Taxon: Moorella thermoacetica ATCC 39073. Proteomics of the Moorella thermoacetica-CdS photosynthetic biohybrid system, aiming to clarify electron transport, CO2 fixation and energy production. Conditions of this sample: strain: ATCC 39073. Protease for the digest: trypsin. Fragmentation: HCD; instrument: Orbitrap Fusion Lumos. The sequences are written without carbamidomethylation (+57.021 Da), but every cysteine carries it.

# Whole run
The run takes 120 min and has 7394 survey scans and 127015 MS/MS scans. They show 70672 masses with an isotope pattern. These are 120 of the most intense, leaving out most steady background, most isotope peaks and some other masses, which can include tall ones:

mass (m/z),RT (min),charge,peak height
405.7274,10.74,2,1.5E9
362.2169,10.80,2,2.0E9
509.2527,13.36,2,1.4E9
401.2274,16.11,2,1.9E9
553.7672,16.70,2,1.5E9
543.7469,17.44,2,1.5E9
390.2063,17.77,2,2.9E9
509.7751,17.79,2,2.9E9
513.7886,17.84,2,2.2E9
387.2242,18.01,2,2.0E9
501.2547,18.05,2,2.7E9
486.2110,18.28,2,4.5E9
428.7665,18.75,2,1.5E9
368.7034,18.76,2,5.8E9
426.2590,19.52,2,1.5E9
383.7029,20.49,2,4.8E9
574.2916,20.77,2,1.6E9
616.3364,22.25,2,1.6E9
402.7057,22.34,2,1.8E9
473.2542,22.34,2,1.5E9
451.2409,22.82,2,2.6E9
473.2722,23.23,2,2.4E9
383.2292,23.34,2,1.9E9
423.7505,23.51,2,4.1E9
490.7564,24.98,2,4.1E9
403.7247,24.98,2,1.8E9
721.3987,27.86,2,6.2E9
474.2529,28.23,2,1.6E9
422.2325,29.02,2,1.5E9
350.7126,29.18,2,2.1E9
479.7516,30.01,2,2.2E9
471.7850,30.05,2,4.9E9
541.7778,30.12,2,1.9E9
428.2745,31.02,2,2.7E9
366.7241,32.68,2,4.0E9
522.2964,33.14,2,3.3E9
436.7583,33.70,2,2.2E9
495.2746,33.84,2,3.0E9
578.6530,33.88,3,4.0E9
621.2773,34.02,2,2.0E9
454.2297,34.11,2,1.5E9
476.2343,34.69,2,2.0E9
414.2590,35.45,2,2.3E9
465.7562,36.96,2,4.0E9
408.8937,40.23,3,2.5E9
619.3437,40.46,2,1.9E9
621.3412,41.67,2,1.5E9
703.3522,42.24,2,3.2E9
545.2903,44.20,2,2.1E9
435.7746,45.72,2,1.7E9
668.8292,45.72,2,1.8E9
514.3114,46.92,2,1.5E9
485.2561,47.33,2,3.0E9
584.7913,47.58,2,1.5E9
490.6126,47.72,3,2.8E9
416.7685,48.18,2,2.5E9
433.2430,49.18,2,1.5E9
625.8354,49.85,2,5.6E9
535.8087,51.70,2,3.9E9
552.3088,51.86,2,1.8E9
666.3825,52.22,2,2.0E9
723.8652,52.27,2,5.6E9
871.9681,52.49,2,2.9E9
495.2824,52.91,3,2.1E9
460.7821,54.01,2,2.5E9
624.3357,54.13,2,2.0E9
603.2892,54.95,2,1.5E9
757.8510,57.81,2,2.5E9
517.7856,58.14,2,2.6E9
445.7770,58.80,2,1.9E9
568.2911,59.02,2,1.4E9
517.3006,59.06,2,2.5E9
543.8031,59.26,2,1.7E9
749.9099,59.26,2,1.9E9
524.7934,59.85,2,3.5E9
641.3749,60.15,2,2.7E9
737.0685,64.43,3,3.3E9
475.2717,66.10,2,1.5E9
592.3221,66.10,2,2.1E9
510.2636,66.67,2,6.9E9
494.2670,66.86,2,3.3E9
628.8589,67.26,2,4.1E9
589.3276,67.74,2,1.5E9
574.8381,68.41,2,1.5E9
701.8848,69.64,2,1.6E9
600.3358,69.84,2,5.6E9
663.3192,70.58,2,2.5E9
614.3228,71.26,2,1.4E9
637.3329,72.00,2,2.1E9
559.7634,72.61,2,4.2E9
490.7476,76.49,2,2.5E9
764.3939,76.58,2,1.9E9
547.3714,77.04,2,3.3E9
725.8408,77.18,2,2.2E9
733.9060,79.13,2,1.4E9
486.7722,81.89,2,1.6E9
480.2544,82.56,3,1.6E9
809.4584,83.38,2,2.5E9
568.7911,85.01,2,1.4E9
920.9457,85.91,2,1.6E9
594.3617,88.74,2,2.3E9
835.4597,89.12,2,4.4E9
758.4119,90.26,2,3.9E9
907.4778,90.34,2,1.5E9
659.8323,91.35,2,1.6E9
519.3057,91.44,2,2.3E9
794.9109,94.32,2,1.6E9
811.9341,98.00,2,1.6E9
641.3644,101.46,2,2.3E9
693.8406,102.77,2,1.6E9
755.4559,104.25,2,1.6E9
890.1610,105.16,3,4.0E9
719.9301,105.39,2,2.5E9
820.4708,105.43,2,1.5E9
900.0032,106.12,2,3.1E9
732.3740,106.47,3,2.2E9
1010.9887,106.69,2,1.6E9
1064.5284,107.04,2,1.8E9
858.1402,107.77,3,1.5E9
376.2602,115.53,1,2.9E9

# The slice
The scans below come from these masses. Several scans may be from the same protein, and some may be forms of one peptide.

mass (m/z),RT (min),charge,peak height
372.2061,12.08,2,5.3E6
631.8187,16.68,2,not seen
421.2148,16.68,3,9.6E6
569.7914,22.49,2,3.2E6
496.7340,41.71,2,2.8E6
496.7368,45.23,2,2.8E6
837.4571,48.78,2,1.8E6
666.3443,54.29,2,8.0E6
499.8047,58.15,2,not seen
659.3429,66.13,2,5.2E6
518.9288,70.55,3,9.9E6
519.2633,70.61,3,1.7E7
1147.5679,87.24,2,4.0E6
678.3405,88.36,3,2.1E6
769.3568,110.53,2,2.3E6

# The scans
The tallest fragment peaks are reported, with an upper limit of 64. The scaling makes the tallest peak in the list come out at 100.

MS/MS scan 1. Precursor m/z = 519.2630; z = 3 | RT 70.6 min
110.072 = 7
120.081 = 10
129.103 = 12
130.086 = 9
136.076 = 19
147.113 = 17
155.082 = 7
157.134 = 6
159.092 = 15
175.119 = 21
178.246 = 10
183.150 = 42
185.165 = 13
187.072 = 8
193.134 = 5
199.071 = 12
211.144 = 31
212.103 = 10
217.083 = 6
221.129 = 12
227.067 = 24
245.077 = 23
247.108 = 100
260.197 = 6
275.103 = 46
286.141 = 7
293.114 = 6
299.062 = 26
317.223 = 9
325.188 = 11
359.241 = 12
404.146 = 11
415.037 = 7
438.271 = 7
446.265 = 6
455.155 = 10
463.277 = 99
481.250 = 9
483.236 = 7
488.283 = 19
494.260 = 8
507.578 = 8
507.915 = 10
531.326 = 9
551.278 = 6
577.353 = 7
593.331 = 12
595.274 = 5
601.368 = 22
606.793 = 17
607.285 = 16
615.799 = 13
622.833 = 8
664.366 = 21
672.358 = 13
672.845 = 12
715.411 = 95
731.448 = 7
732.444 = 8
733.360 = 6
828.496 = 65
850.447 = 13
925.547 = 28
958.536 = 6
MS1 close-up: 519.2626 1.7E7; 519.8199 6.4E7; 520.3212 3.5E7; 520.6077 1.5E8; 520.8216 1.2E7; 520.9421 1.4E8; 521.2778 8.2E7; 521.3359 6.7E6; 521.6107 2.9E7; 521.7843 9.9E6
Top candidate: NPLENHWAFEGLK via the M+1 peak (confidence 99%)
Peak identities:
110.072 = 7 <immonium H>
120.081 = 10 <immonium F>
129.103 = 12 <y1-H2O>
130.086 = 9 <y1-NH3>
136.076 = 19 <?>
147.113 = 17 <y1>
155.082 = 7 <?>
157.134 = 6 <?>
159.092 = 15 <immonium W>
175.119 = 21 <?>
178.246 = 10 <?>
183.150 = 42 <?>
185.165 = 13 <?>
187.072 = 8 <?>
193.134 = 5 <?>
199.071 = 12 <?>
211.144 = 31 <?>
212.103 = 10 <b2>
217.083 = 6 <?>
221.129 = 12 <?>
227.067 = 24 <?>
245.077 = 23 <?>
247.108 = 100 <?>
260.197 = 6 <y2>
275.103 = 46 <?>
286.141 = 7 <?>
293.114 = 6 <?>
299.062 = 26 <?>
317.223 = 9 <y3>
325.188 = 11 <b3>
359.241 = 12 <?>
404.146 = 11 <?>
415.037 = 7 <?>
438.271 = 7 <?>
446.265 = 6 <y4>
455.155 = 10 <?>
463.277 = 99 <?>
481.250 = 9 <?>
483.236 = 7 <?>
488.283 = 19 <?>
494.260 = 8 <y8^2>
507.578 = 8 <?>
507.915 = 10 <?>
531.326 = 9 <?>
551.278 = 6 <y9^2>
577.353 = 7 <?>
593.331 = 12 <y5>
595.274 = 5 <?>
601.368 = 22 <?>
606.793 = 17 <y10-H2O^2>
607.285 = 16 <y10-NH3^2>
615.799 = 13 <y10^2>
622.833 = 8 <?>
664.366 = 21 <y6>
672.358 = 13 <?>
672.845 = 12 <?>
715.411 = 95 <?>
731.448 = 7 <?>
732.444 = 8 <?>
733.360 = 6 <?>
828.496 = 65 <?>
850.447 = 13 <y7>
925.547 = 28 <?>
958.536 = 6 <?>

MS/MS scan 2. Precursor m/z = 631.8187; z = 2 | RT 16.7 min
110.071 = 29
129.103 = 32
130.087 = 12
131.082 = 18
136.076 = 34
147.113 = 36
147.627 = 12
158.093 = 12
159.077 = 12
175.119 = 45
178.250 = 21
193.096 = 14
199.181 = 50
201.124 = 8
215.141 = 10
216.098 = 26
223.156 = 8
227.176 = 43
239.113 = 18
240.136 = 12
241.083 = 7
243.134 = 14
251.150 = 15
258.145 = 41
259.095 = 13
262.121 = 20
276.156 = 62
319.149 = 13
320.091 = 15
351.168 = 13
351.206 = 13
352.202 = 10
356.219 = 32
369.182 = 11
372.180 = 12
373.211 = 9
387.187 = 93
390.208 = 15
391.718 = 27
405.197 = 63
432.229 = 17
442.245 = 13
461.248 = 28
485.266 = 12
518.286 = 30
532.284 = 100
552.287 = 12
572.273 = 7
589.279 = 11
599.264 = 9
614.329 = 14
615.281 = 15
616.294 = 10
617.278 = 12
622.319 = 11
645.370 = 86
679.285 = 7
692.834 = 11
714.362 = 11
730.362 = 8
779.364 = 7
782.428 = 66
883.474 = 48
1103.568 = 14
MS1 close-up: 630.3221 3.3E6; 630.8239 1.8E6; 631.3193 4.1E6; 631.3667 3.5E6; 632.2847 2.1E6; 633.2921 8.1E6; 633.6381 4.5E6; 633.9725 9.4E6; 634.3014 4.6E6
Top candidate: SAGYTHLAAGSAR via the M+1 peak (confidence 99%)
Peak identities:
110.071 = 29 <immonium H>
129.103 = 32 <?>
130.087 = 12 <?>
131.082 = 18 <a2>
136.076 = 34 <immonium Y>
147.113 = 36 <?>
147.627 = 12 <?>
158.093 = 12 <y1-NH3>
159.077 = 12 <b2>
175.119 = 45 <y1>
178.250 = 21 <?>
193.096 = 14 <?>
199.181 = 50 <?>
201.124 = 8 <?>
215.141 = 10 <?>
216.098 = 26 <b3>
223.156 = 8 <int HL-CO>
227.176 = 43 <?>
239.113 = 18 <int TH>
240.136 = 12 <?>
241.083 = 7 <?>
243.134 = 14 <?>
251.150 = 15 <int HL>
258.145 = 41 <?>
259.095 = 13 <?>
262.121 = 20 <?>
276.156 = 62 <?>
319.149 = 13 <?>
320.091 = 15 <?>
351.168 = 13 <?>
351.206 = 13 <?>
352.202 = 10 <?>
356.219 = 32 <?>
369.182 = 11 <?>
372.180 = 12 <?>
373.211 = 9 <?>
387.187 = 93 <?>
390.208 = 15 <y4>
391.718 = 27 <y8^2>
405.197 = 63 <?>
432.229 = 17 <?>
442.245 = 13 <y9^2>
461.248 = 28 <y5>
485.266 = 12 <?>
518.286 = 30 <?>
532.284 = 100 <y6>
552.287 = 12 <y11^2>
572.273 = 7 <?>
589.279 = 11 <a6>
599.264 = 9 <b6-H2O>
614.329 = 14 <?>
615.281 = 15 <?>
616.294 = 10 <?>
617.278 = 12 <b6>
622.319 = 11 <parent-H2O^2>
645.370 = 86 <y7>
679.285 = 7 <?>
692.834 = 11 <?>
714.362 = 11 <?>
730.362 = 8 <b7>
779.364 = 7 <?>
782.428 = 66 <y8>
883.474 = 48 <y9>
1103.568 = 14 <y11>

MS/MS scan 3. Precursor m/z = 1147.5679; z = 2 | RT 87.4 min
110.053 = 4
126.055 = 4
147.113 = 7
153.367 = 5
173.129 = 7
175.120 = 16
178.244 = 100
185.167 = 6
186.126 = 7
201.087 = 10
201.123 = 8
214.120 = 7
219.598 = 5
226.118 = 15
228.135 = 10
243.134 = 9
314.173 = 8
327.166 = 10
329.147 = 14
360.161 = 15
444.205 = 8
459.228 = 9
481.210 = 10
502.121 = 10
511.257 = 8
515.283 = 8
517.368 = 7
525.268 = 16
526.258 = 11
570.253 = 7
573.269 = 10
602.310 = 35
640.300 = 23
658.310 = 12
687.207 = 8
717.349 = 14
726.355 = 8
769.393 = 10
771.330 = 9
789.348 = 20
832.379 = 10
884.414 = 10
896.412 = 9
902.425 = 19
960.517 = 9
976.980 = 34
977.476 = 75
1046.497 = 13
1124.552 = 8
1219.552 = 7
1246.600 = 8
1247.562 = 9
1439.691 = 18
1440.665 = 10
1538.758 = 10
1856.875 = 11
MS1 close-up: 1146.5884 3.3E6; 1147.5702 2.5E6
Top candidate: unassigned

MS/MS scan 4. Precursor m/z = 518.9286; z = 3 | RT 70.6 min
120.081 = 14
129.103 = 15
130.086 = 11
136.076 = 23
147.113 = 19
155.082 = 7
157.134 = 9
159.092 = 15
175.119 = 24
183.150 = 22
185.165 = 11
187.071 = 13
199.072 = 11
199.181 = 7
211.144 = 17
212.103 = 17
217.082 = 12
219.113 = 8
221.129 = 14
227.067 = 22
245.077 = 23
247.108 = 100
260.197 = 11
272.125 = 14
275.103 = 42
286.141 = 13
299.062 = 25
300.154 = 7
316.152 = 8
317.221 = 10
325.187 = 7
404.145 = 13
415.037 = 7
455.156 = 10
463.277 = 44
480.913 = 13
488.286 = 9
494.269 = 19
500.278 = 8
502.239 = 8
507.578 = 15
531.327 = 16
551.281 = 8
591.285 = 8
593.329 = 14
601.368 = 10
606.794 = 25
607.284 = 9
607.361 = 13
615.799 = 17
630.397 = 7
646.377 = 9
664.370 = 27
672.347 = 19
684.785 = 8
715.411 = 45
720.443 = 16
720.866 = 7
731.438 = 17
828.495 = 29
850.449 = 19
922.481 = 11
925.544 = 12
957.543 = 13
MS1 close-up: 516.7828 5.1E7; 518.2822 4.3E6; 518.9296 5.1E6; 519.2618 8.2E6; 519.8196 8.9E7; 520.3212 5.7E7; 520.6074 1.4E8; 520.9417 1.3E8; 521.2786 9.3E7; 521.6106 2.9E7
Top candidate: NPLENHWAFEGLK (confidence 99%)
Peak identities:
120.081 = 14 <immonium F>
129.103 = 15 <y1-H2O>
130.086 = 11 <y1-NH3>
136.076 = 23 <?>
147.113 = 19 <y1>
155.082 = 7 <?>
157.134 = 9 <?>
159.092 = 15 <immonium W>
175.119 = 24 <?>
183.150 = 22 <?>
185.165 = 11 <?>
187.071 = 13 <?>
199.072 = 11 <?>
199.181 = 7 <?>
211.144 = 17 <?>
212.103 = 17 <b2>
217.082 = 12 <?>
219.113 = 8 <?>
221.129 = 14 <?>
227.067 = 22 <?>
245.077 = 23 <?>
247.108 = 100 <?>
260.197 = 11 <y2>
272.125 = 14 <?>
275.103 = 42 <?>
286.141 = 13 <?>
299.062 = 25 <?>
300.154 = 7 <int EGL>
316.152 = 8 <?>
317.221 = 10 <y3>
325.187 = 7 <b3>
404.145 = 13 <?>
415.037 = 7 <?>
455.156 = 10 <?>
463.277 = 44 <?>
480.913 = 13 <y12^3>
488.286 = 9 <?>
494.269 = 19 <?>
500.278 = 8 <?>
502.239 = 8 <?>
507.578 = 15 <?>
531.327 = 16 <?>
551.281 = 8 <y9^2>
591.285 = 8 <?>
593.329 = 14 <y5>
601.368 = 10 <?>
606.794 = 25 <y10-H2O^2>
607.284 = 9 <y10-NH3^2>
607.361 = 13 <?>
615.799 = 17 <y10^2>
630.397 = 7 <?>
646.377 = 9 <?>
664.370 = 27 <y6>
672.347 = 19 <y11^2>
684.785 = 8 <?>
715.411 = 45 <?>
720.443 = 16 <?>
720.866 = 7 <y12^2>
731.438 = 17 <?>
828.495 = 29 <?>
850.449 = 19 <y7>
922.481 = 11 <?>
925.544 = 12 <?>
957.543 = 13 <?>
Apparently also in the isolation window: LPINLEAIR, 2+, precursor 519.82. Ions: 175.119 (y1), 211.144 (b2), 488.286 (y4), 601.368 (y5), 715.411 (y6), 828.495 (y7), 925.544 (y8)

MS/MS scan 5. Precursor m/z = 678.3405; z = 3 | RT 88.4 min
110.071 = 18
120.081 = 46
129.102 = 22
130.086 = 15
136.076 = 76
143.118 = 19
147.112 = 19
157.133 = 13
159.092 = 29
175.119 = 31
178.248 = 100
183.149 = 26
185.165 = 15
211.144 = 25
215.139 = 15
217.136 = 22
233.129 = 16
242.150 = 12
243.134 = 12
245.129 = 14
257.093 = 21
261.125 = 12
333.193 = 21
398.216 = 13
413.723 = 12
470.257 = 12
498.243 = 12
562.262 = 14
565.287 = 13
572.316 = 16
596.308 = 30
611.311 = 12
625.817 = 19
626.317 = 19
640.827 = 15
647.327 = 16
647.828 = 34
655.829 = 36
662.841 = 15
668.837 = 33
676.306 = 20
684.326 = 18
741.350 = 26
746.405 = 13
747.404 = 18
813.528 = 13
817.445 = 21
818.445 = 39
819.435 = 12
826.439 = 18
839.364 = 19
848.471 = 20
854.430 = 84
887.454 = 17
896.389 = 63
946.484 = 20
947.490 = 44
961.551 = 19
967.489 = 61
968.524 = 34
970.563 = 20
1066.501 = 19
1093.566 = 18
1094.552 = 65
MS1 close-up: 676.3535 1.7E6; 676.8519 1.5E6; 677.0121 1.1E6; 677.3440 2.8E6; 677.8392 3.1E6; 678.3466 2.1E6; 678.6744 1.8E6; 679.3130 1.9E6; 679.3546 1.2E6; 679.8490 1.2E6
Top candidate: FVNHWGLIVAGYNNDWK (confidence 99%)
Peak identities:
110.071 = 18 <immonium H>
120.081 = 46 <immonium F>
129.102 = 22 <y1-H2O>
130.086 = 15 <y1-NH3>
136.076 = 76 <immonium Y>
143.118 = 19 <?>
147.112 = 19 <y1>
157.133 = 13 <?>
159.092 = 29 <immonium W>
175.119 = 31 <?>
178.248 = 100 <?>
183.149 = 26 <?>
185.165 = 15 <?>
211.144 = 25 <?>
215.139 = 15 <?>
217.136 = 22 <?>
233.129 = 16 <?>
242.150 = 12 <?>
243.134 = 12 <?>
245.129 = 14 <?>
257.093 = 21 <?>
261.125 = 12 <?>
333.193 = 21 <y2>
398.216 = 13 <?>
413.723 = 12 <?>
470.257 = 12 <?>
498.243 = 12 <b4>
562.262 = 14 <y4>
565.287 = 13 <?>
572.316 = 16 <?>
596.308 = 30 <?>
611.311 = 12 <?>
625.817 = 19 <?>
626.317 = 19 <?>
640.827 = 15 <?>
647.327 = 16 <?>
647.828 = 34 <?>
655.829 = 36 <?>
662.841 = 15 <?>
668.837 = 33 <?>
676.306 = 20 <y5>
684.326 = 18 <b5>
741.350 = 26 <b6>
746.405 = 13 <?>
747.404 = 18 <?>
813.528 = 13 <?>
817.445 = 21 <?>
818.445 = 39 <?>
819.435 = 12 <?>
826.439 = 18 <a7>
839.364 = 19 <y6>
848.471 = 20 <?>
854.430 = 84 <b7>
887.454 = 17 <?>
896.389 = 63 <y7>
946.484 = 20 <?>
947.490 = 44 <?>
961.551 = 19 <?>
967.489 = 61 <?>
968.524 = 34 <?>
970.563 = 20 <?>
1066.501 = 19 <y9>
1093.566 = 18 <?>
1094.552 = 65 <?>

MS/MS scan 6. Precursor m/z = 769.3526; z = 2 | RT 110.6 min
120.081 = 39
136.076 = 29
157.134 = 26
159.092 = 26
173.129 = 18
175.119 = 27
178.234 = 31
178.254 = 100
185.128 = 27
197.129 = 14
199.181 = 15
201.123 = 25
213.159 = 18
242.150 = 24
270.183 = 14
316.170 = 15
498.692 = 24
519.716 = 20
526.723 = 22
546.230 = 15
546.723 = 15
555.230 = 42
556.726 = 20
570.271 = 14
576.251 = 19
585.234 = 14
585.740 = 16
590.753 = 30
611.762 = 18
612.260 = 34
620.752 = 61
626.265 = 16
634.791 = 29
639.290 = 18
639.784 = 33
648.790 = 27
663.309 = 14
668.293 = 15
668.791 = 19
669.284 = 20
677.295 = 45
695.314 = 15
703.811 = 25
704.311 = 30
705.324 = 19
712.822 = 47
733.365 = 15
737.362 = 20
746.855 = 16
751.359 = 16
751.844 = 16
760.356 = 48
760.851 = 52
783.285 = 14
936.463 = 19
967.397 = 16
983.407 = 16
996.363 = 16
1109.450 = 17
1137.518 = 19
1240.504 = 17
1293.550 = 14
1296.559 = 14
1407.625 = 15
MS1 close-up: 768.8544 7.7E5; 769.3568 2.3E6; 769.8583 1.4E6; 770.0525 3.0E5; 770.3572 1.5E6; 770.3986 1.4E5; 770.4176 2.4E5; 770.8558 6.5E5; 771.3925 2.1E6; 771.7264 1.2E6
Top candidate: no confident match

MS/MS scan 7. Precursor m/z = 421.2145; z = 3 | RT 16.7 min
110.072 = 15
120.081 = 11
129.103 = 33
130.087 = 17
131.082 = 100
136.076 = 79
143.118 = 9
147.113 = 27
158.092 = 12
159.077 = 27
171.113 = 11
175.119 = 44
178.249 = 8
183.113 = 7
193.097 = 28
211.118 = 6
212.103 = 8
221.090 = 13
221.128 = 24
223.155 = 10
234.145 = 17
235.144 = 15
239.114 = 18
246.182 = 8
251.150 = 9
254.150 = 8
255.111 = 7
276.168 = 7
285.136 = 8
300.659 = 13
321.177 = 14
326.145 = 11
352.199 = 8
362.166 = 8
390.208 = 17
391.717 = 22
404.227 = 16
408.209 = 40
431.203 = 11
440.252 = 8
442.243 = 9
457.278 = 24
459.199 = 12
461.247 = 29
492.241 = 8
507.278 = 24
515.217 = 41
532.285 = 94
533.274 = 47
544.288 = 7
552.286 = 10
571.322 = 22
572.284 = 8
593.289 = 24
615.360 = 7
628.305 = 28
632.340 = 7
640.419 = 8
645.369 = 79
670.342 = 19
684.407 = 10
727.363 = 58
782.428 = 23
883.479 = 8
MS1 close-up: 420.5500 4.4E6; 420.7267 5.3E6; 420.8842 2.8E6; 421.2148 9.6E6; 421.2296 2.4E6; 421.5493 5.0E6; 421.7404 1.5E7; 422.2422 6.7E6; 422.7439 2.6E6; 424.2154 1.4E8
Top candidate: SAGYTHLAAGSAR (confidence 99%)
Peak identities:
110.072 = 15 <immonium H>
120.081 = 11 <?>
129.103 = 33 <?>
130.087 = 17 <?>
131.082 = 100 <a2>
136.076 = 79 <immonium Y>
143.118 = 9 <?>
147.113 = 27 <?>
158.092 = 12 <y1-NH3>
159.077 = 27 <b2>
171.113 = 11 <?>
175.119 = 44 <y1>
178.249 = 8 <?>
183.113 = 7 <?>
193.097 = 28 <int GY-CO>
211.118 = 6 <int TH-CO>
212.103 = 8 <?>
221.090 = 13 <int GY>
221.128 = 24 <?>
223.155 = 10 <int HL-CO>
234.145 = 17 <?>
235.144 = 15 <?>
239.114 = 18 <int TH>
246.182 = 8 <?>
251.150 = 9 <int HL>
254.150 = 8 <?>
255.111 = 7 <?>
276.168 = 7 <?>
285.136 = 8 <?>
300.659 = 13 <?>
321.177 = 14 <?>
326.145 = 11 <?>
352.199 = 8 <int THL>
362.166 = 8 <?>
390.208 = 17 <y4>
391.717 = 22 <y8^2>
404.227 = 16 <?>
408.209 = 40 <?>
431.203 = 11 <?>
440.252 = 8 <?>
442.243 = 9 <y9^2>
457.278 = 24 <?>
459.199 = 12 <int GYTH>
461.247 = 29 <y5>
492.241 = 8 <?>
507.278 = 24 <?>
515.217 = 41 <?>
532.285 = 94 <y6>
533.274 = 47 <?>
544.288 = 7 <?>
552.286 = 10 <y11^2>
571.322 = 22 <?>
572.284 = 8 <?>
593.289 = 24 <?>
615.360 = 7 <?>
628.305 = 28 <?>
632.340 = 7 <?>
640.419 = 8 <?>
645.369 = 79 <y7>
670.342 = 19 <?>
684.407 = 10 <?>
727.363 = 58 <?>
782.428 = 23 <y8>
883.479 = 8 <y9>
Apparently also in the isolation window: LGYVSSSK, 2+, precursor 420.73. Ions: 147.113 (y1), 171.113 (b2), 234.145 (y2), 321.177 (y3), 408.209 (y4), 507.278 (y5), 670.342 (y6), 727.363 (y7)

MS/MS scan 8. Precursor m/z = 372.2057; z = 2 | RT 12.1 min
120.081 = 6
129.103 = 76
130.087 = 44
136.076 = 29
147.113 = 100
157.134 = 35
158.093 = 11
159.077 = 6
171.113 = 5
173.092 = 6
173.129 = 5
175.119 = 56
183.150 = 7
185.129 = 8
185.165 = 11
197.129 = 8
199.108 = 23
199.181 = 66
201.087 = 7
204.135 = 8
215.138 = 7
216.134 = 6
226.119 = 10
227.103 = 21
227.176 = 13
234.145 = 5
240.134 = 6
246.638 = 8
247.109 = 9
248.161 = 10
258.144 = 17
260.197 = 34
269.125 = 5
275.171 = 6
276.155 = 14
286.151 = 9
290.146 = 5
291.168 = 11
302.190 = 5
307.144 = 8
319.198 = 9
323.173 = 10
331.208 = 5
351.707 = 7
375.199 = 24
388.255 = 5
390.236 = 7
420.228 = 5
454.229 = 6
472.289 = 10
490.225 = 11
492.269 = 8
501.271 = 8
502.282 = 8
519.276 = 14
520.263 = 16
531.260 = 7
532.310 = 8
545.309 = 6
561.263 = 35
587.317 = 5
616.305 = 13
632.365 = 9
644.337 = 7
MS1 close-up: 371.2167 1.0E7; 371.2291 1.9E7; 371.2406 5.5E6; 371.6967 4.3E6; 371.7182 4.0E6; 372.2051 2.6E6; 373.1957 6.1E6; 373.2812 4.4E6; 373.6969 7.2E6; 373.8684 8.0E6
Top candidate: no reliable match

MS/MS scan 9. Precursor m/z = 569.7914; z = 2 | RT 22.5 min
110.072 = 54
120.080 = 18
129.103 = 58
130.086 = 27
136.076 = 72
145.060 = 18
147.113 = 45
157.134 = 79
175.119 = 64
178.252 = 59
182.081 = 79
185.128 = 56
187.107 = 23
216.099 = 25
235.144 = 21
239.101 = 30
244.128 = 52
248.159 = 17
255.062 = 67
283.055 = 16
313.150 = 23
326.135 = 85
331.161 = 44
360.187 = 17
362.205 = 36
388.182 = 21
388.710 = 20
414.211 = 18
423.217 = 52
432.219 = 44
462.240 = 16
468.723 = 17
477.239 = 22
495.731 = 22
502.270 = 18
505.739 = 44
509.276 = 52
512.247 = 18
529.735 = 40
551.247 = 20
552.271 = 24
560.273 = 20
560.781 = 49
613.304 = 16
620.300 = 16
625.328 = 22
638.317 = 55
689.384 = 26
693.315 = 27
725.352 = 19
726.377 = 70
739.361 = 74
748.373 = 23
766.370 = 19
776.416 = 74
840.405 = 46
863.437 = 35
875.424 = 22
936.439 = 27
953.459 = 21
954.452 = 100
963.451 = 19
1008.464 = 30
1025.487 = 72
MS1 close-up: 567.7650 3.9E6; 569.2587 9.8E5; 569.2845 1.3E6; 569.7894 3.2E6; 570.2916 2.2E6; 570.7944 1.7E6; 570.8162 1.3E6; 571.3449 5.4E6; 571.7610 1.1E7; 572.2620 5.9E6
Top candidate: IANTTEFNTK (confidence 99%)
Peak identities:
110.072 = 54 <?>
120.080 = 18 <immonium F>
129.103 = 58 <y1-H2O>
130.086 = 27 <y1-NH3>
136.076 = 72 <?>
145.060 = 18 <?>
147.113 = 45 <y1>
157.134 = 79 <a2>
175.119 = 64 <?>
178.252 = 59 <?>
182.081 = 79 <?>
185.128 = 56 <b2>
187.107 = 23 <?>
216.099 = 25 <?>
235.144 = 21 <?>
239.101 = 30 <?>
244.128 = 52 <?>
248.159 = 17 <y2>
255.062 = 67 <?>
283.055 = 16 <?>
313.150 = 23 <?>
326.135 = 85 <?>
331.161 = 44 <?>
360.187 = 17 <?>
362.205 = 36 <y3>
388.182 = 21 <int ANTT>
388.710 = 20 <?>
414.211 = 18 <?>
423.217 = 52 <?>
432.219 = 44 <?>
462.240 = 16 <?>
468.723 = 17 <y8-H2O^2>
477.239 = 22 <?>
495.731 = 22 <?>
502.270 = 18 <?>
505.739 = 44 <?>
509.276 = 52 <y4>
512.247 = 18 <?>
529.735 = 40 <?>
551.247 = 20 <?>
552.271 = 24 <?>
560.273 = 20 <?>
560.781 = 49 <parent-H2O^2>
613.304 = 16 <?>
620.300 = 16 <y5-H2O>
625.328 = 22 <?>
638.317 = 55 <y5>
689.384 = 26 <?>
693.315 = 27 <?>
725.352 = 19 <?>
726.377 = 70 <?>
739.361 = 74 <y6>
748.373 = 23 <?>
766.370 = 19 <?>
776.416 = 74 <?>
840.405 = 46 <y7>
863.437 = 35 <?>
875.424 = 22 <?>
936.439 = 27 <y8-H2O>
953.459 = 21 <?>
954.452 = 100 <y8>
963.451 = 19 <?>
1008.464 = 30 <y9-NH3>
1025.487 = 72 <y9>

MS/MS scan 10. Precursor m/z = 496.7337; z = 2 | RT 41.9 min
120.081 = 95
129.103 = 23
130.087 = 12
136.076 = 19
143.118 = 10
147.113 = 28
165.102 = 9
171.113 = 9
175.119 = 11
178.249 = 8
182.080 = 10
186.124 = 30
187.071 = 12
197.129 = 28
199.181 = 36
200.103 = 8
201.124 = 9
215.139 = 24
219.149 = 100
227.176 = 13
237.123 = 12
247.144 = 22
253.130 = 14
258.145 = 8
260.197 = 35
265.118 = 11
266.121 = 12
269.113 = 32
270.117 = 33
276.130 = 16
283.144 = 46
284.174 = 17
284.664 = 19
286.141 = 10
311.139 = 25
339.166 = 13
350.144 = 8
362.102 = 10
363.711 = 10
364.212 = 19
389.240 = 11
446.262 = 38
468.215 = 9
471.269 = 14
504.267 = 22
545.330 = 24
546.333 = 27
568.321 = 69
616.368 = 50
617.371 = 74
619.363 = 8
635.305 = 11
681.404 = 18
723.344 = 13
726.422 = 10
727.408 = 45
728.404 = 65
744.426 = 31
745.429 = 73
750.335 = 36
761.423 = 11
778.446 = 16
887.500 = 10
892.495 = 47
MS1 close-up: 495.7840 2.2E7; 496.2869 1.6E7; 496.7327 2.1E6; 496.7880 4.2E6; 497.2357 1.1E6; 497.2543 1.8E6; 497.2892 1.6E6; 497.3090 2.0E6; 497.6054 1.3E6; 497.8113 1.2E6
Top candidate: ELDMDLEK (confidence 90%)
Peak identities:
120.081 = 95 <?>
129.103 = 23 <y1-H2O>
130.087 = 12 <y1-NH3>
136.076 = 19 <?>
143.118 = 10 <?>
147.113 = 28 <y1>
165.102 = 9 <?>
171.113 = 9 <?>
175.119 = 11 <?>
178.249 = 8 <?>
182.080 = 10 <?>
186.124 = 30 <?>
187.071 = 12 <?>
197.129 = 28 <?>
199.181 = 36 <?>
200.103 = 8 <?>
201.124 = 9 <?>
215.139 = 24 <a2>
219.149 = 100 <?>
227.176 = 13 <?>
237.123 = 12 <?>
247.144 = 22 <?>
253.130 = 14 <?>
258.145 = 8 <y2-H2O>
260.197 = 35 <?>
265.118 = 11 <?>
266.121 = 12 <?>
269.113 = 32 <?>
270.117 = 33 <?>
276.130 = 16 <?>
283.144 = 46 <?>
284.174 = 17 <?>
284.664 = 19 <?>
286.141 = 10 <?>
311.139 = 25 <?>
339.166 = 13 <?>
350.144 = 8 <?>
362.102 = 10 <?>
363.711 = 10 <?>
364.212 = 19 <?>
389.240 = 11 <y3>
446.262 = 38 <?>
468.215 = 9 <?>
471.269 = 14 <?>
504.267 = 22 <y4>
545.330 = 24 <?>
546.333 = 27 <?>
568.321 = 69 <?>
616.368 = 50 <?>
617.371 = 74 <?>
619.363 = 8 <?>
635.305 = 11 <y5>
681.404 = 18 <?>
723.344 = 13 <?>
726.422 = 10 <?>
727.408 = 45 <?>
728.404 = 65 <?>
744.426 = 31 <?>
745.429 = 73 <?>
750.335 = 36 <y6>
761.423 = 11 <?>
778.446 = 16 <?>
887.500 = 10 <?>
892.495 = 47 <?>

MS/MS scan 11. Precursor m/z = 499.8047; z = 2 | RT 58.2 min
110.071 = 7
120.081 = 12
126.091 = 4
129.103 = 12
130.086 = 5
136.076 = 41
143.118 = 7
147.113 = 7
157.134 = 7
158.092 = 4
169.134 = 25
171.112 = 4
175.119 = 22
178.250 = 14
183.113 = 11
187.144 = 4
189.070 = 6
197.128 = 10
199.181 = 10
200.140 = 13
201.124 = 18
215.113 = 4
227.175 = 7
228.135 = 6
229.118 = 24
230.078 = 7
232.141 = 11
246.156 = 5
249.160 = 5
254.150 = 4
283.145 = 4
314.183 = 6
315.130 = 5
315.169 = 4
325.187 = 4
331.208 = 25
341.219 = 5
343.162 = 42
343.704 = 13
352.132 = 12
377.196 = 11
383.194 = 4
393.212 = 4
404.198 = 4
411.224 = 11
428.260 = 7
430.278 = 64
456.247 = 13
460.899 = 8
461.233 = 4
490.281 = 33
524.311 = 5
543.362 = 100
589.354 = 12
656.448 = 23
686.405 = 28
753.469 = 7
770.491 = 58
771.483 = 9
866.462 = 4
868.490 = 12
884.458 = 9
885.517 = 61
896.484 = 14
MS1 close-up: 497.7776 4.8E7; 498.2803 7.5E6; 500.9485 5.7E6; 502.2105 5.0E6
Top candidate: IDNLLVVGR (confidence 99%)
Peak identities:
110.071 = 7 <?>
120.081 = 12 <?>
126.091 = 4 <?>
129.103 = 12 <?>
130.086 = 5 <?>
136.076 = 41 <?>
143.118 = 7 <?>
147.113 = 7 <?>
157.134 = 7 <?>
158.092 = 4 <y1-NH3>
169.134 = 25 <?>
171.112 = 4 <?>
175.119 = 22 <y1>
178.250 = 14 <?>
183.113 = 11 <?>
187.144 = 4 <?>
189.070 = 6 <?>
197.128 = 10 <?>
199.181 = 10 <int LL-CO>
200.140 = 13 <int NL-CO>
201.124 = 18 <a2>
215.113 = 4 <y2-NH3>
227.175 = 7 <int LL>
228.135 = 6 <int NL>
229.118 = 24 <b2>
230.078 = 7 <int DN>
232.141 = 11 <y2>
246.156 = 5 <?>
249.160 = 5 <?>
254.150 = 4 <?>
283.145 = 4 <?>
314.183 = 6 <y3-NH3>
315.130 = 5 <?>
315.169 = 4 <a3>
325.187 = 4 <?>
331.208 = 25 <y3>
341.219 = 5 <int NLL>
343.162 = 42 <b3>
343.704 = 13 <?>
352.132 = 12 <?>
377.196 = 11 <?>
383.194 = 4 <?>
393.212 = 4 <?>
404.198 = 4 <?>
411.224 = 11 <?>
428.260 = 7 <?>
430.278 = 64 <y4>
456.247 = 13 <b4>
460.899 = 8 <?>
461.233 = 4 <?>
490.281 = 33 <?>
524.311 = 5 <?>
543.362 = 100 <y5>
589.354 = 12 <?>
656.448 = 23 <y6>
686.405 = 28 <?>
753.469 = 7 <y7-NH3>
770.491 = 58 <y7>
771.483 = 9 <?>
866.462 = 4 <?>
868.490 = 12 <y8-NH3>
884.458 = 9 <?>
885.517 = 61 <y8>
896.484 = 14 <?>

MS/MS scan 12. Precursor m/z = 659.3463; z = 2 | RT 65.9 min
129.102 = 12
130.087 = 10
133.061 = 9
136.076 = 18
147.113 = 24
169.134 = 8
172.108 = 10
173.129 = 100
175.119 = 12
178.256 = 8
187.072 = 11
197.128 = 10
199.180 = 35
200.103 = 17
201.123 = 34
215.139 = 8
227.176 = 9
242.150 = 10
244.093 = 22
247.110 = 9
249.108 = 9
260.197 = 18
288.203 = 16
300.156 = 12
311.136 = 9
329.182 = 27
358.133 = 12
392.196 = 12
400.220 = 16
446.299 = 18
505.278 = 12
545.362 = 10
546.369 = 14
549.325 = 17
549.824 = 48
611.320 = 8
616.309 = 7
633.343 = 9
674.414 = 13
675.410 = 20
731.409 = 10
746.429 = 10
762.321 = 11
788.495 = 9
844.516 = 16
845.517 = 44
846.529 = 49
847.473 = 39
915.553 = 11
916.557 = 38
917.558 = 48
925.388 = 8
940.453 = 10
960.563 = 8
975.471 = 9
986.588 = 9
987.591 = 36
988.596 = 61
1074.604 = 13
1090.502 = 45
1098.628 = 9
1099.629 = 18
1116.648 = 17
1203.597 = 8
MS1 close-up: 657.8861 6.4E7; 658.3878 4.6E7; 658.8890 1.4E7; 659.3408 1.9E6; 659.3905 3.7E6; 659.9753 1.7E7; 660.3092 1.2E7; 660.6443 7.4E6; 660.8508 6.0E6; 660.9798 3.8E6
Top candidate: DQNITLQIGGMK (confidence 90%)
Peak identities:
129.102 = 12 <y1-H2O>
130.087 = 10 <y1-NH3>
133.061 = 9 <?>
136.076 = 18 <?>
147.113 = 24 <y1>
169.134 = 8 <?>
172.108 = 10 <?>
173.129 = 100 <?>
175.119 = 12 <?>
178.256 = 8 <?>
187.072 = 11 <?>
197.128 = 10 <?>
199.180 = 35 <?>
200.103 = 17 <?>
201.123 = 34 <?>
215.139 = 8 <?>
227.176 = 9 <?>
242.150 = 10 <?>
244.093 = 22 <b2>
247.110 = 9 <?>
249.108 = 9 <?>
260.197 = 18 <?>
288.203 = 16 <?>
300.156 = 12 <?>
311.136 = 9 <?>
329.182 = 27 <?>
358.133 = 12 <b3>
392.196 = 12 <y4>
400.220 = 16 <?>
446.299 = 18 <?>
505.278 = 12 <y5>
545.362 = 10 <?>
546.369 = 14 <?>
549.325 = 17 <?>
549.824 = 48 <?>
611.320 = 8 <?>
616.309 = 7 <y6-NH3>
633.343 = 9 <y6>
674.414 = 13 <?>
675.410 = 20 <?>
731.409 = 10 <?>
746.429 = 10 <y7>
762.321 = 11 <?>
788.495 = 9 <?>
844.516 = 16 <?>
845.517 = 44 <?>
846.529 = 49 <?>
847.473 = 39 <y8>
915.553 = 11 <?>
916.557 = 38 <?>
917.558 = 48 <?>
925.388 = 8 <?>
940.453 = 10 <?>
960.563 = 8 <y9>
975.471 = 9 <?>
986.588 = 9 <?>
987.591 = 36 <?>
988.596 = 61 <?>
1074.604 = 13 <y10>
1090.502 = 45 <?>
1098.628 = 9 <?>
1099.629 = 18 <?>
1116.648 = 17 <?>
1203.597 = 8 <?>
Apparently also in the isolation window: SLQAAGLEVSVIK, 2+, precursor 657.89. Ions: 201.123 (b2), 260.197 (y2), 329.182 (b3), 400.220 (b4), 446.299 (y4), 674.414 (y6), 844.516 (y8), 915.553 (y9), 986.588 (y10)

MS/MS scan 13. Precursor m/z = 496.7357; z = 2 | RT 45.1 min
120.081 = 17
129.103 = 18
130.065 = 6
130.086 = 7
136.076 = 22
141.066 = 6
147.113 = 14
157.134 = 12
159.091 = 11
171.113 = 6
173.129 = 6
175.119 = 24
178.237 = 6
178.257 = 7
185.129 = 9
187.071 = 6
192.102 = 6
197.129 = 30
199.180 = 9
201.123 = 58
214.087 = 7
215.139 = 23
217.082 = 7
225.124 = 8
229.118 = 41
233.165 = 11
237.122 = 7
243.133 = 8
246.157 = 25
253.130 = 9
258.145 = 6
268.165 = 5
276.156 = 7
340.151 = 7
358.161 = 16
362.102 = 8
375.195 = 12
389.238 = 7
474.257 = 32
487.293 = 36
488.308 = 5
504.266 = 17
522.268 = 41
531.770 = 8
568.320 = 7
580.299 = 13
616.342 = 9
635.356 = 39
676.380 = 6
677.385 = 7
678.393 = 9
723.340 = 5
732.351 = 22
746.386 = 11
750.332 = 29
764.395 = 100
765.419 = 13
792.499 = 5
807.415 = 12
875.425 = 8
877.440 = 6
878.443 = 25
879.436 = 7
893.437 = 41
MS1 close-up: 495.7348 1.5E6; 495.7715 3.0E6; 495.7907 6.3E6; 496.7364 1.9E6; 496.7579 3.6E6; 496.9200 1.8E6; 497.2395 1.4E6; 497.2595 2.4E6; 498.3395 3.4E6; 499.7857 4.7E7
Same precursor as scan 10, but 3 min later. Recurring here: that scan's y1, y3, y4 and y6.
Top candidate: ELDMDLEK (confidence 90%)
Peak identities:
120.081 = 17 <?>
129.103 = 18 <y1-H2O>
130.065 = 6 <?>
130.086 = 7 <y1-NH3>
136.076 = 22 <?>
141.066 = 6 <?>
147.113 = 14 <y1>
157.134 = 12 <?>
159.091 = 11 <?>
171.113 = 6 <?>
173.129 = 6 <?>
175.119 = 24 <?>
178.237 = 6 <?>
178.257 = 7 <?>
185.129 = 9 <?>
187.071 = 6 <?>
192.102 = 6 <?>
197.129 = 30 <?>
199.180 = 9 <?>
201.123 = 58 <?>
214.087 = 7 <?>
215.139 = 23 <a2>
217.082 = 7 <?>
225.124 = 8 <b2-H2O>
229.118 = 41 <?>
233.165 = 11 <?>
237.122 = 7 <?>
243.133 = 8 <b2>
246.157 = 25 <?>
253.130 = 9 <?>
258.145 = 6 <y2-H2O>
268.165 = 5 <?>
276.156 = 7 <y2>
340.151 = 7 <b3-H2O>
358.161 = 16 <b3>
362.102 = 8 <?>
375.195 = 12 <?>
389.238 = 7 <y3>
474.257 = 32 <?>
487.293 = 36 <?>
488.308 = 5 <?>
504.266 = 17 <y4>
522.268 = 41 <?>
531.770 = 8 <?>
568.320 = 7 <?>
580.299 = 13 <?>
616.342 = 9 <?>
635.356 = 39 <?>
676.380 = 6 <?>
677.385 = 7 <?>
678.393 = 9 <?>
723.340 = 5 <?>
732.351 = 22 <?>
746.386 = 11 <?>
750.332 = 29 <y6>
764.395 = 100 <?>
765.419 = 13 <?>
792.499 = 5 <?>
807.415 = 12 <?>
875.425 = 8 <?>
877.440 = 6 <?>
878.443 = 25 <?>
879.436 = 7 <?>
893.437 = 41 <?>
Apparently also in the isolation window: VEELFEAR, 2+, precursor 496.76. Ions: 175.119 (y1), 229.118 (b2), 246.157 (y2), 375.195 (y3), 522.268 (y4), 764.395 (y6), 893.437 (y7)

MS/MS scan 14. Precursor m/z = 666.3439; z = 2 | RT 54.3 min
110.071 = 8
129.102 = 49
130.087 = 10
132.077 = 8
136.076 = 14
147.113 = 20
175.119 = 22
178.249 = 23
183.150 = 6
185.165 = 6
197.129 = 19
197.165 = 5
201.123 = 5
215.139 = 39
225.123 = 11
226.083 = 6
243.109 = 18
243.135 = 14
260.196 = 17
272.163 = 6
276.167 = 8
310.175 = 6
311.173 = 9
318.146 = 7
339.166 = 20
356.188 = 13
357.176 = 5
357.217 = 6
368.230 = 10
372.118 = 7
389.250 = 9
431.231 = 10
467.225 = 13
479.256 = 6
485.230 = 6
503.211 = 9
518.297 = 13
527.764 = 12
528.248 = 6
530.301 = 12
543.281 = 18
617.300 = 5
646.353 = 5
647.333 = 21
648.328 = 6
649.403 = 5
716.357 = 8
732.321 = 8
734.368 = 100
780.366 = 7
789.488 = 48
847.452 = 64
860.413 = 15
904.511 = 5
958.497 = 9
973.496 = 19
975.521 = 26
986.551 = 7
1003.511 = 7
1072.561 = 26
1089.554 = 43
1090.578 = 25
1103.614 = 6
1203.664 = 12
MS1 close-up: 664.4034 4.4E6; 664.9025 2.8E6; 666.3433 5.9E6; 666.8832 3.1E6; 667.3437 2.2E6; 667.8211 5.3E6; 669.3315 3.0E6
Top candidate: EINQLSEELTR (confidence 99%)
Peak identities:
110.071 = 8 <?>
129.102 = 49 <?>
130.087 = 10 <?>
132.077 = 8 <?>
136.076 = 14 <?>
147.113 = 20 <?>
175.119 = 22 <y1>
178.249 = 23 <?>
183.150 = 6 <?>
185.165 = 6 <?>
197.129 = 19 <?>
197.165 = 5 <?>
201.123 = 5 <int LS>
215.139 = 39 <a2>
225.123 = 11 <b2-H2O>
226.083 = 6 <?>
243.109 = 18 <int NQ>
243.135 = 14 <b2>
260.196 = 17 <?>
272.163 = 6 <?>
276.167 = 8 <y2>
310.175 = 6 <?>
311.173 = 9 <?>
318.146 = 7 <?>
339.166 = 20 <b3-H2O>
356.188 = 13 <?>
357.176 = 5 <b3>
357.217 = 6 <?>
368.230 = 10 <?>
372.118 = 7 <?>
389.250 = 9 <y3>
431.231 = 10 <?>
467.225 = 13 <b4-H2O>
479.256 = 6 <y8-H2O^2>
485.230 = 6 <b4>
503.211 = 9 <?>
518.297 = 13 <y4>
527.764 = 12 <?>
528.248 = 6 <?>
530.301 = 12 <?>
543.281 = 18 <?>
617.300 = 5 <?>
646.353 = 5 <?>
647.333 = 21 <y5>
648.328 = 6 <?>
649.403 = 5 <?>
716.357 = 8 <y6-H2O>
732.321 = 8 <?>
734.368 = 100 <y6>
780.366 = 7 <?>
789.488 = 48 <?>
847.452 = 64 <y7>
860.413 = 15 <?>
904.511 = 5 <?>
958.497 = 9 <y8-NH3>
973.496 = 19 <?>
975.521 = 26 <y8>
986.551 = 7 <?>
1003.511 = 7 <?>
1072.561 = 26 <?>
1089.554 = 43 <y9>
1090.578 = 25 <?>
1103.614 = 6 <?>
1203.664 = 12 <?>
Apparently also in the isolation window: KLDADPGYLVIK, 2+, precursor 666.38. Ions: 147.113 (y1), 260.196 (y2), 543.281 (b5), 789.488 (y7), 860.413 (b8), 904.511 (y8), 973.496 (b9), 1072.561 (b10), 1090.578 (y10), 1203.664 (y11)

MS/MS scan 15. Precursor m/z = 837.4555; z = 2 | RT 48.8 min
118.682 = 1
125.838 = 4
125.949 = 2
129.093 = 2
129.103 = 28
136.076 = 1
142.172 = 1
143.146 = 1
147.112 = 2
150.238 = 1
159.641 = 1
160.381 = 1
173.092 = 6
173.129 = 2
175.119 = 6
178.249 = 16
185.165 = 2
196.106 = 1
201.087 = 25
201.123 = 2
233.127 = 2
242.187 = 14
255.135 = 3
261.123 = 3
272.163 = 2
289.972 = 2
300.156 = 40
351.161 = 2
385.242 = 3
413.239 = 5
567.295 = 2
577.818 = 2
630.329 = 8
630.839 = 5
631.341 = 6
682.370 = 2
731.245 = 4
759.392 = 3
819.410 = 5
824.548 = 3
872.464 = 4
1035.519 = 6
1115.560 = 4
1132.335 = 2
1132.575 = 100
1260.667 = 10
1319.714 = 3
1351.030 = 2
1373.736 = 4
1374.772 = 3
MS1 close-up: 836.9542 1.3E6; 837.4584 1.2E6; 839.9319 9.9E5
Top candidate: AEVLKPYLEGGNLNR via the M+1 peak (confidence 99%)
Peak identities:
118.682 = 1 <?>
125.838 = 4 <?>
125.949 = 2 <?>
129.093 = 2 <?>
129.103 = 28 <?>
136.076 = 1 <immonium Y>
142.172 = 1 <?>
143.146 = 1 <?>
147.112 = 2 <?>
150.238 = 1 <?>
159.641 = 1 <?>
160.381 = 1 <?>
173.092 = 6 <a2>
173.129 = 2 <?>
175.119 = 6 <y1>
178.249 = 16 <?>
185.165 = 2 <?>
196.106 = 1 <?>
201.087 = 25 <b2>
201.123 = 2 <?>
233.127 = 2 <int PY-CO>
242.187 = 14 <int LK>
255.135 = 3 <?>
261.123 = 3 <int PY>
272.163 = 2 <a3>
289.972 = 2 <?>
300.156 = 40 <b3>
351.161 = 2 <?>
385.242 = 3 <a4>
413.239 = 5 <b4>
567.295 = 2 <?>
577.818 = 2 <?>
630.329 = 8 <y6>
630.839 = 5 <y11^2>
631.341 = 6 <y11^2 M+1>
682.370 = 2 <?>
731.245 = 4 <?>
759.392 = 3 <?>
819.410 = 5 <?>
824.548 = 3 <?>
872.464 = 4 <y8>
1035.519 = 6 <y9>
1115.560 = 4 <y10-NH3>
1132.335 = 2 <?>
1132.575 = 100 <y10>
1260.667 = 10 <y11>
1319.714 = 3 <?>
1351.030 = 2 <?>
1373.736 = 4 <y12>
1374.772 = 3 <?>

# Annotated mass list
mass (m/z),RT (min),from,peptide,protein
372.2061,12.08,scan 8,unknown,-
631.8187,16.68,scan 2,SAGYTHLAAGSAR via the M+1 peak,Uncharacterized protein (Q2RGK9)
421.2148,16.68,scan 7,SAGYTHLAAGSAR,Uncharacterized protein (Q2RGK9)
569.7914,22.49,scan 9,IANTTEFNTK,Flagellin (Q2RKG1)
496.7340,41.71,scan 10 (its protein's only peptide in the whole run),ELDMDLEK,(R)-2-hydroxyisocaproyl-CoA dehydratase beta subunit (A0A1D7XB72) (rests on one peptide)
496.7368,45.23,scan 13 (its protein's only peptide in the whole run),ELDMDLEK,(R)-2-hydroxyisocaproyl-CoA dehydratase beta subunit (A0A1D7XB72) (rests on one peptide)
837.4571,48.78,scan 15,AEVLKPYLEGGNLNR via the M+1 peak,Uncharacterized protein (Q2RGK9)
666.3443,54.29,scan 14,EINQLSEELTR,Flagellin (Q2RKG1)
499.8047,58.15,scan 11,IDNLLVVGR,Uncharacterized protein (Q2RGK9)
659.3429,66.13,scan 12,DQNITLQIGGMK,Flagellin (Q2RKG1)
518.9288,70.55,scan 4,NPLENHWAFEGLK,Uncharacterized protein (Q2RGK9)
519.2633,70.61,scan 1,NPLENHWAFEGLK via the M+1 peak,Uncharacterized protein (Q2RGK9)
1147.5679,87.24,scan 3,unknown,-
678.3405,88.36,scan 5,FVNHWGLIVAGYNNDWK,Uncharacterized protein (Q2RGK9)
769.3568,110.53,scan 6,unknown,-

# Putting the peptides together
- Scans 1, 2, 4, 5, 7, 11 and 15: 5 peptides of Uncharacterized protein (Moth_2138, Q2RGK9). These scans cover residues 403-424, 481-510 and 542-556 of its 624 residues.
- Scans 9, 12 and 14: 3 peptides of Flagellin (Moth_0760, Q2RKG1). These scans cover residues 113-133 and 151-162 of its 380 residues.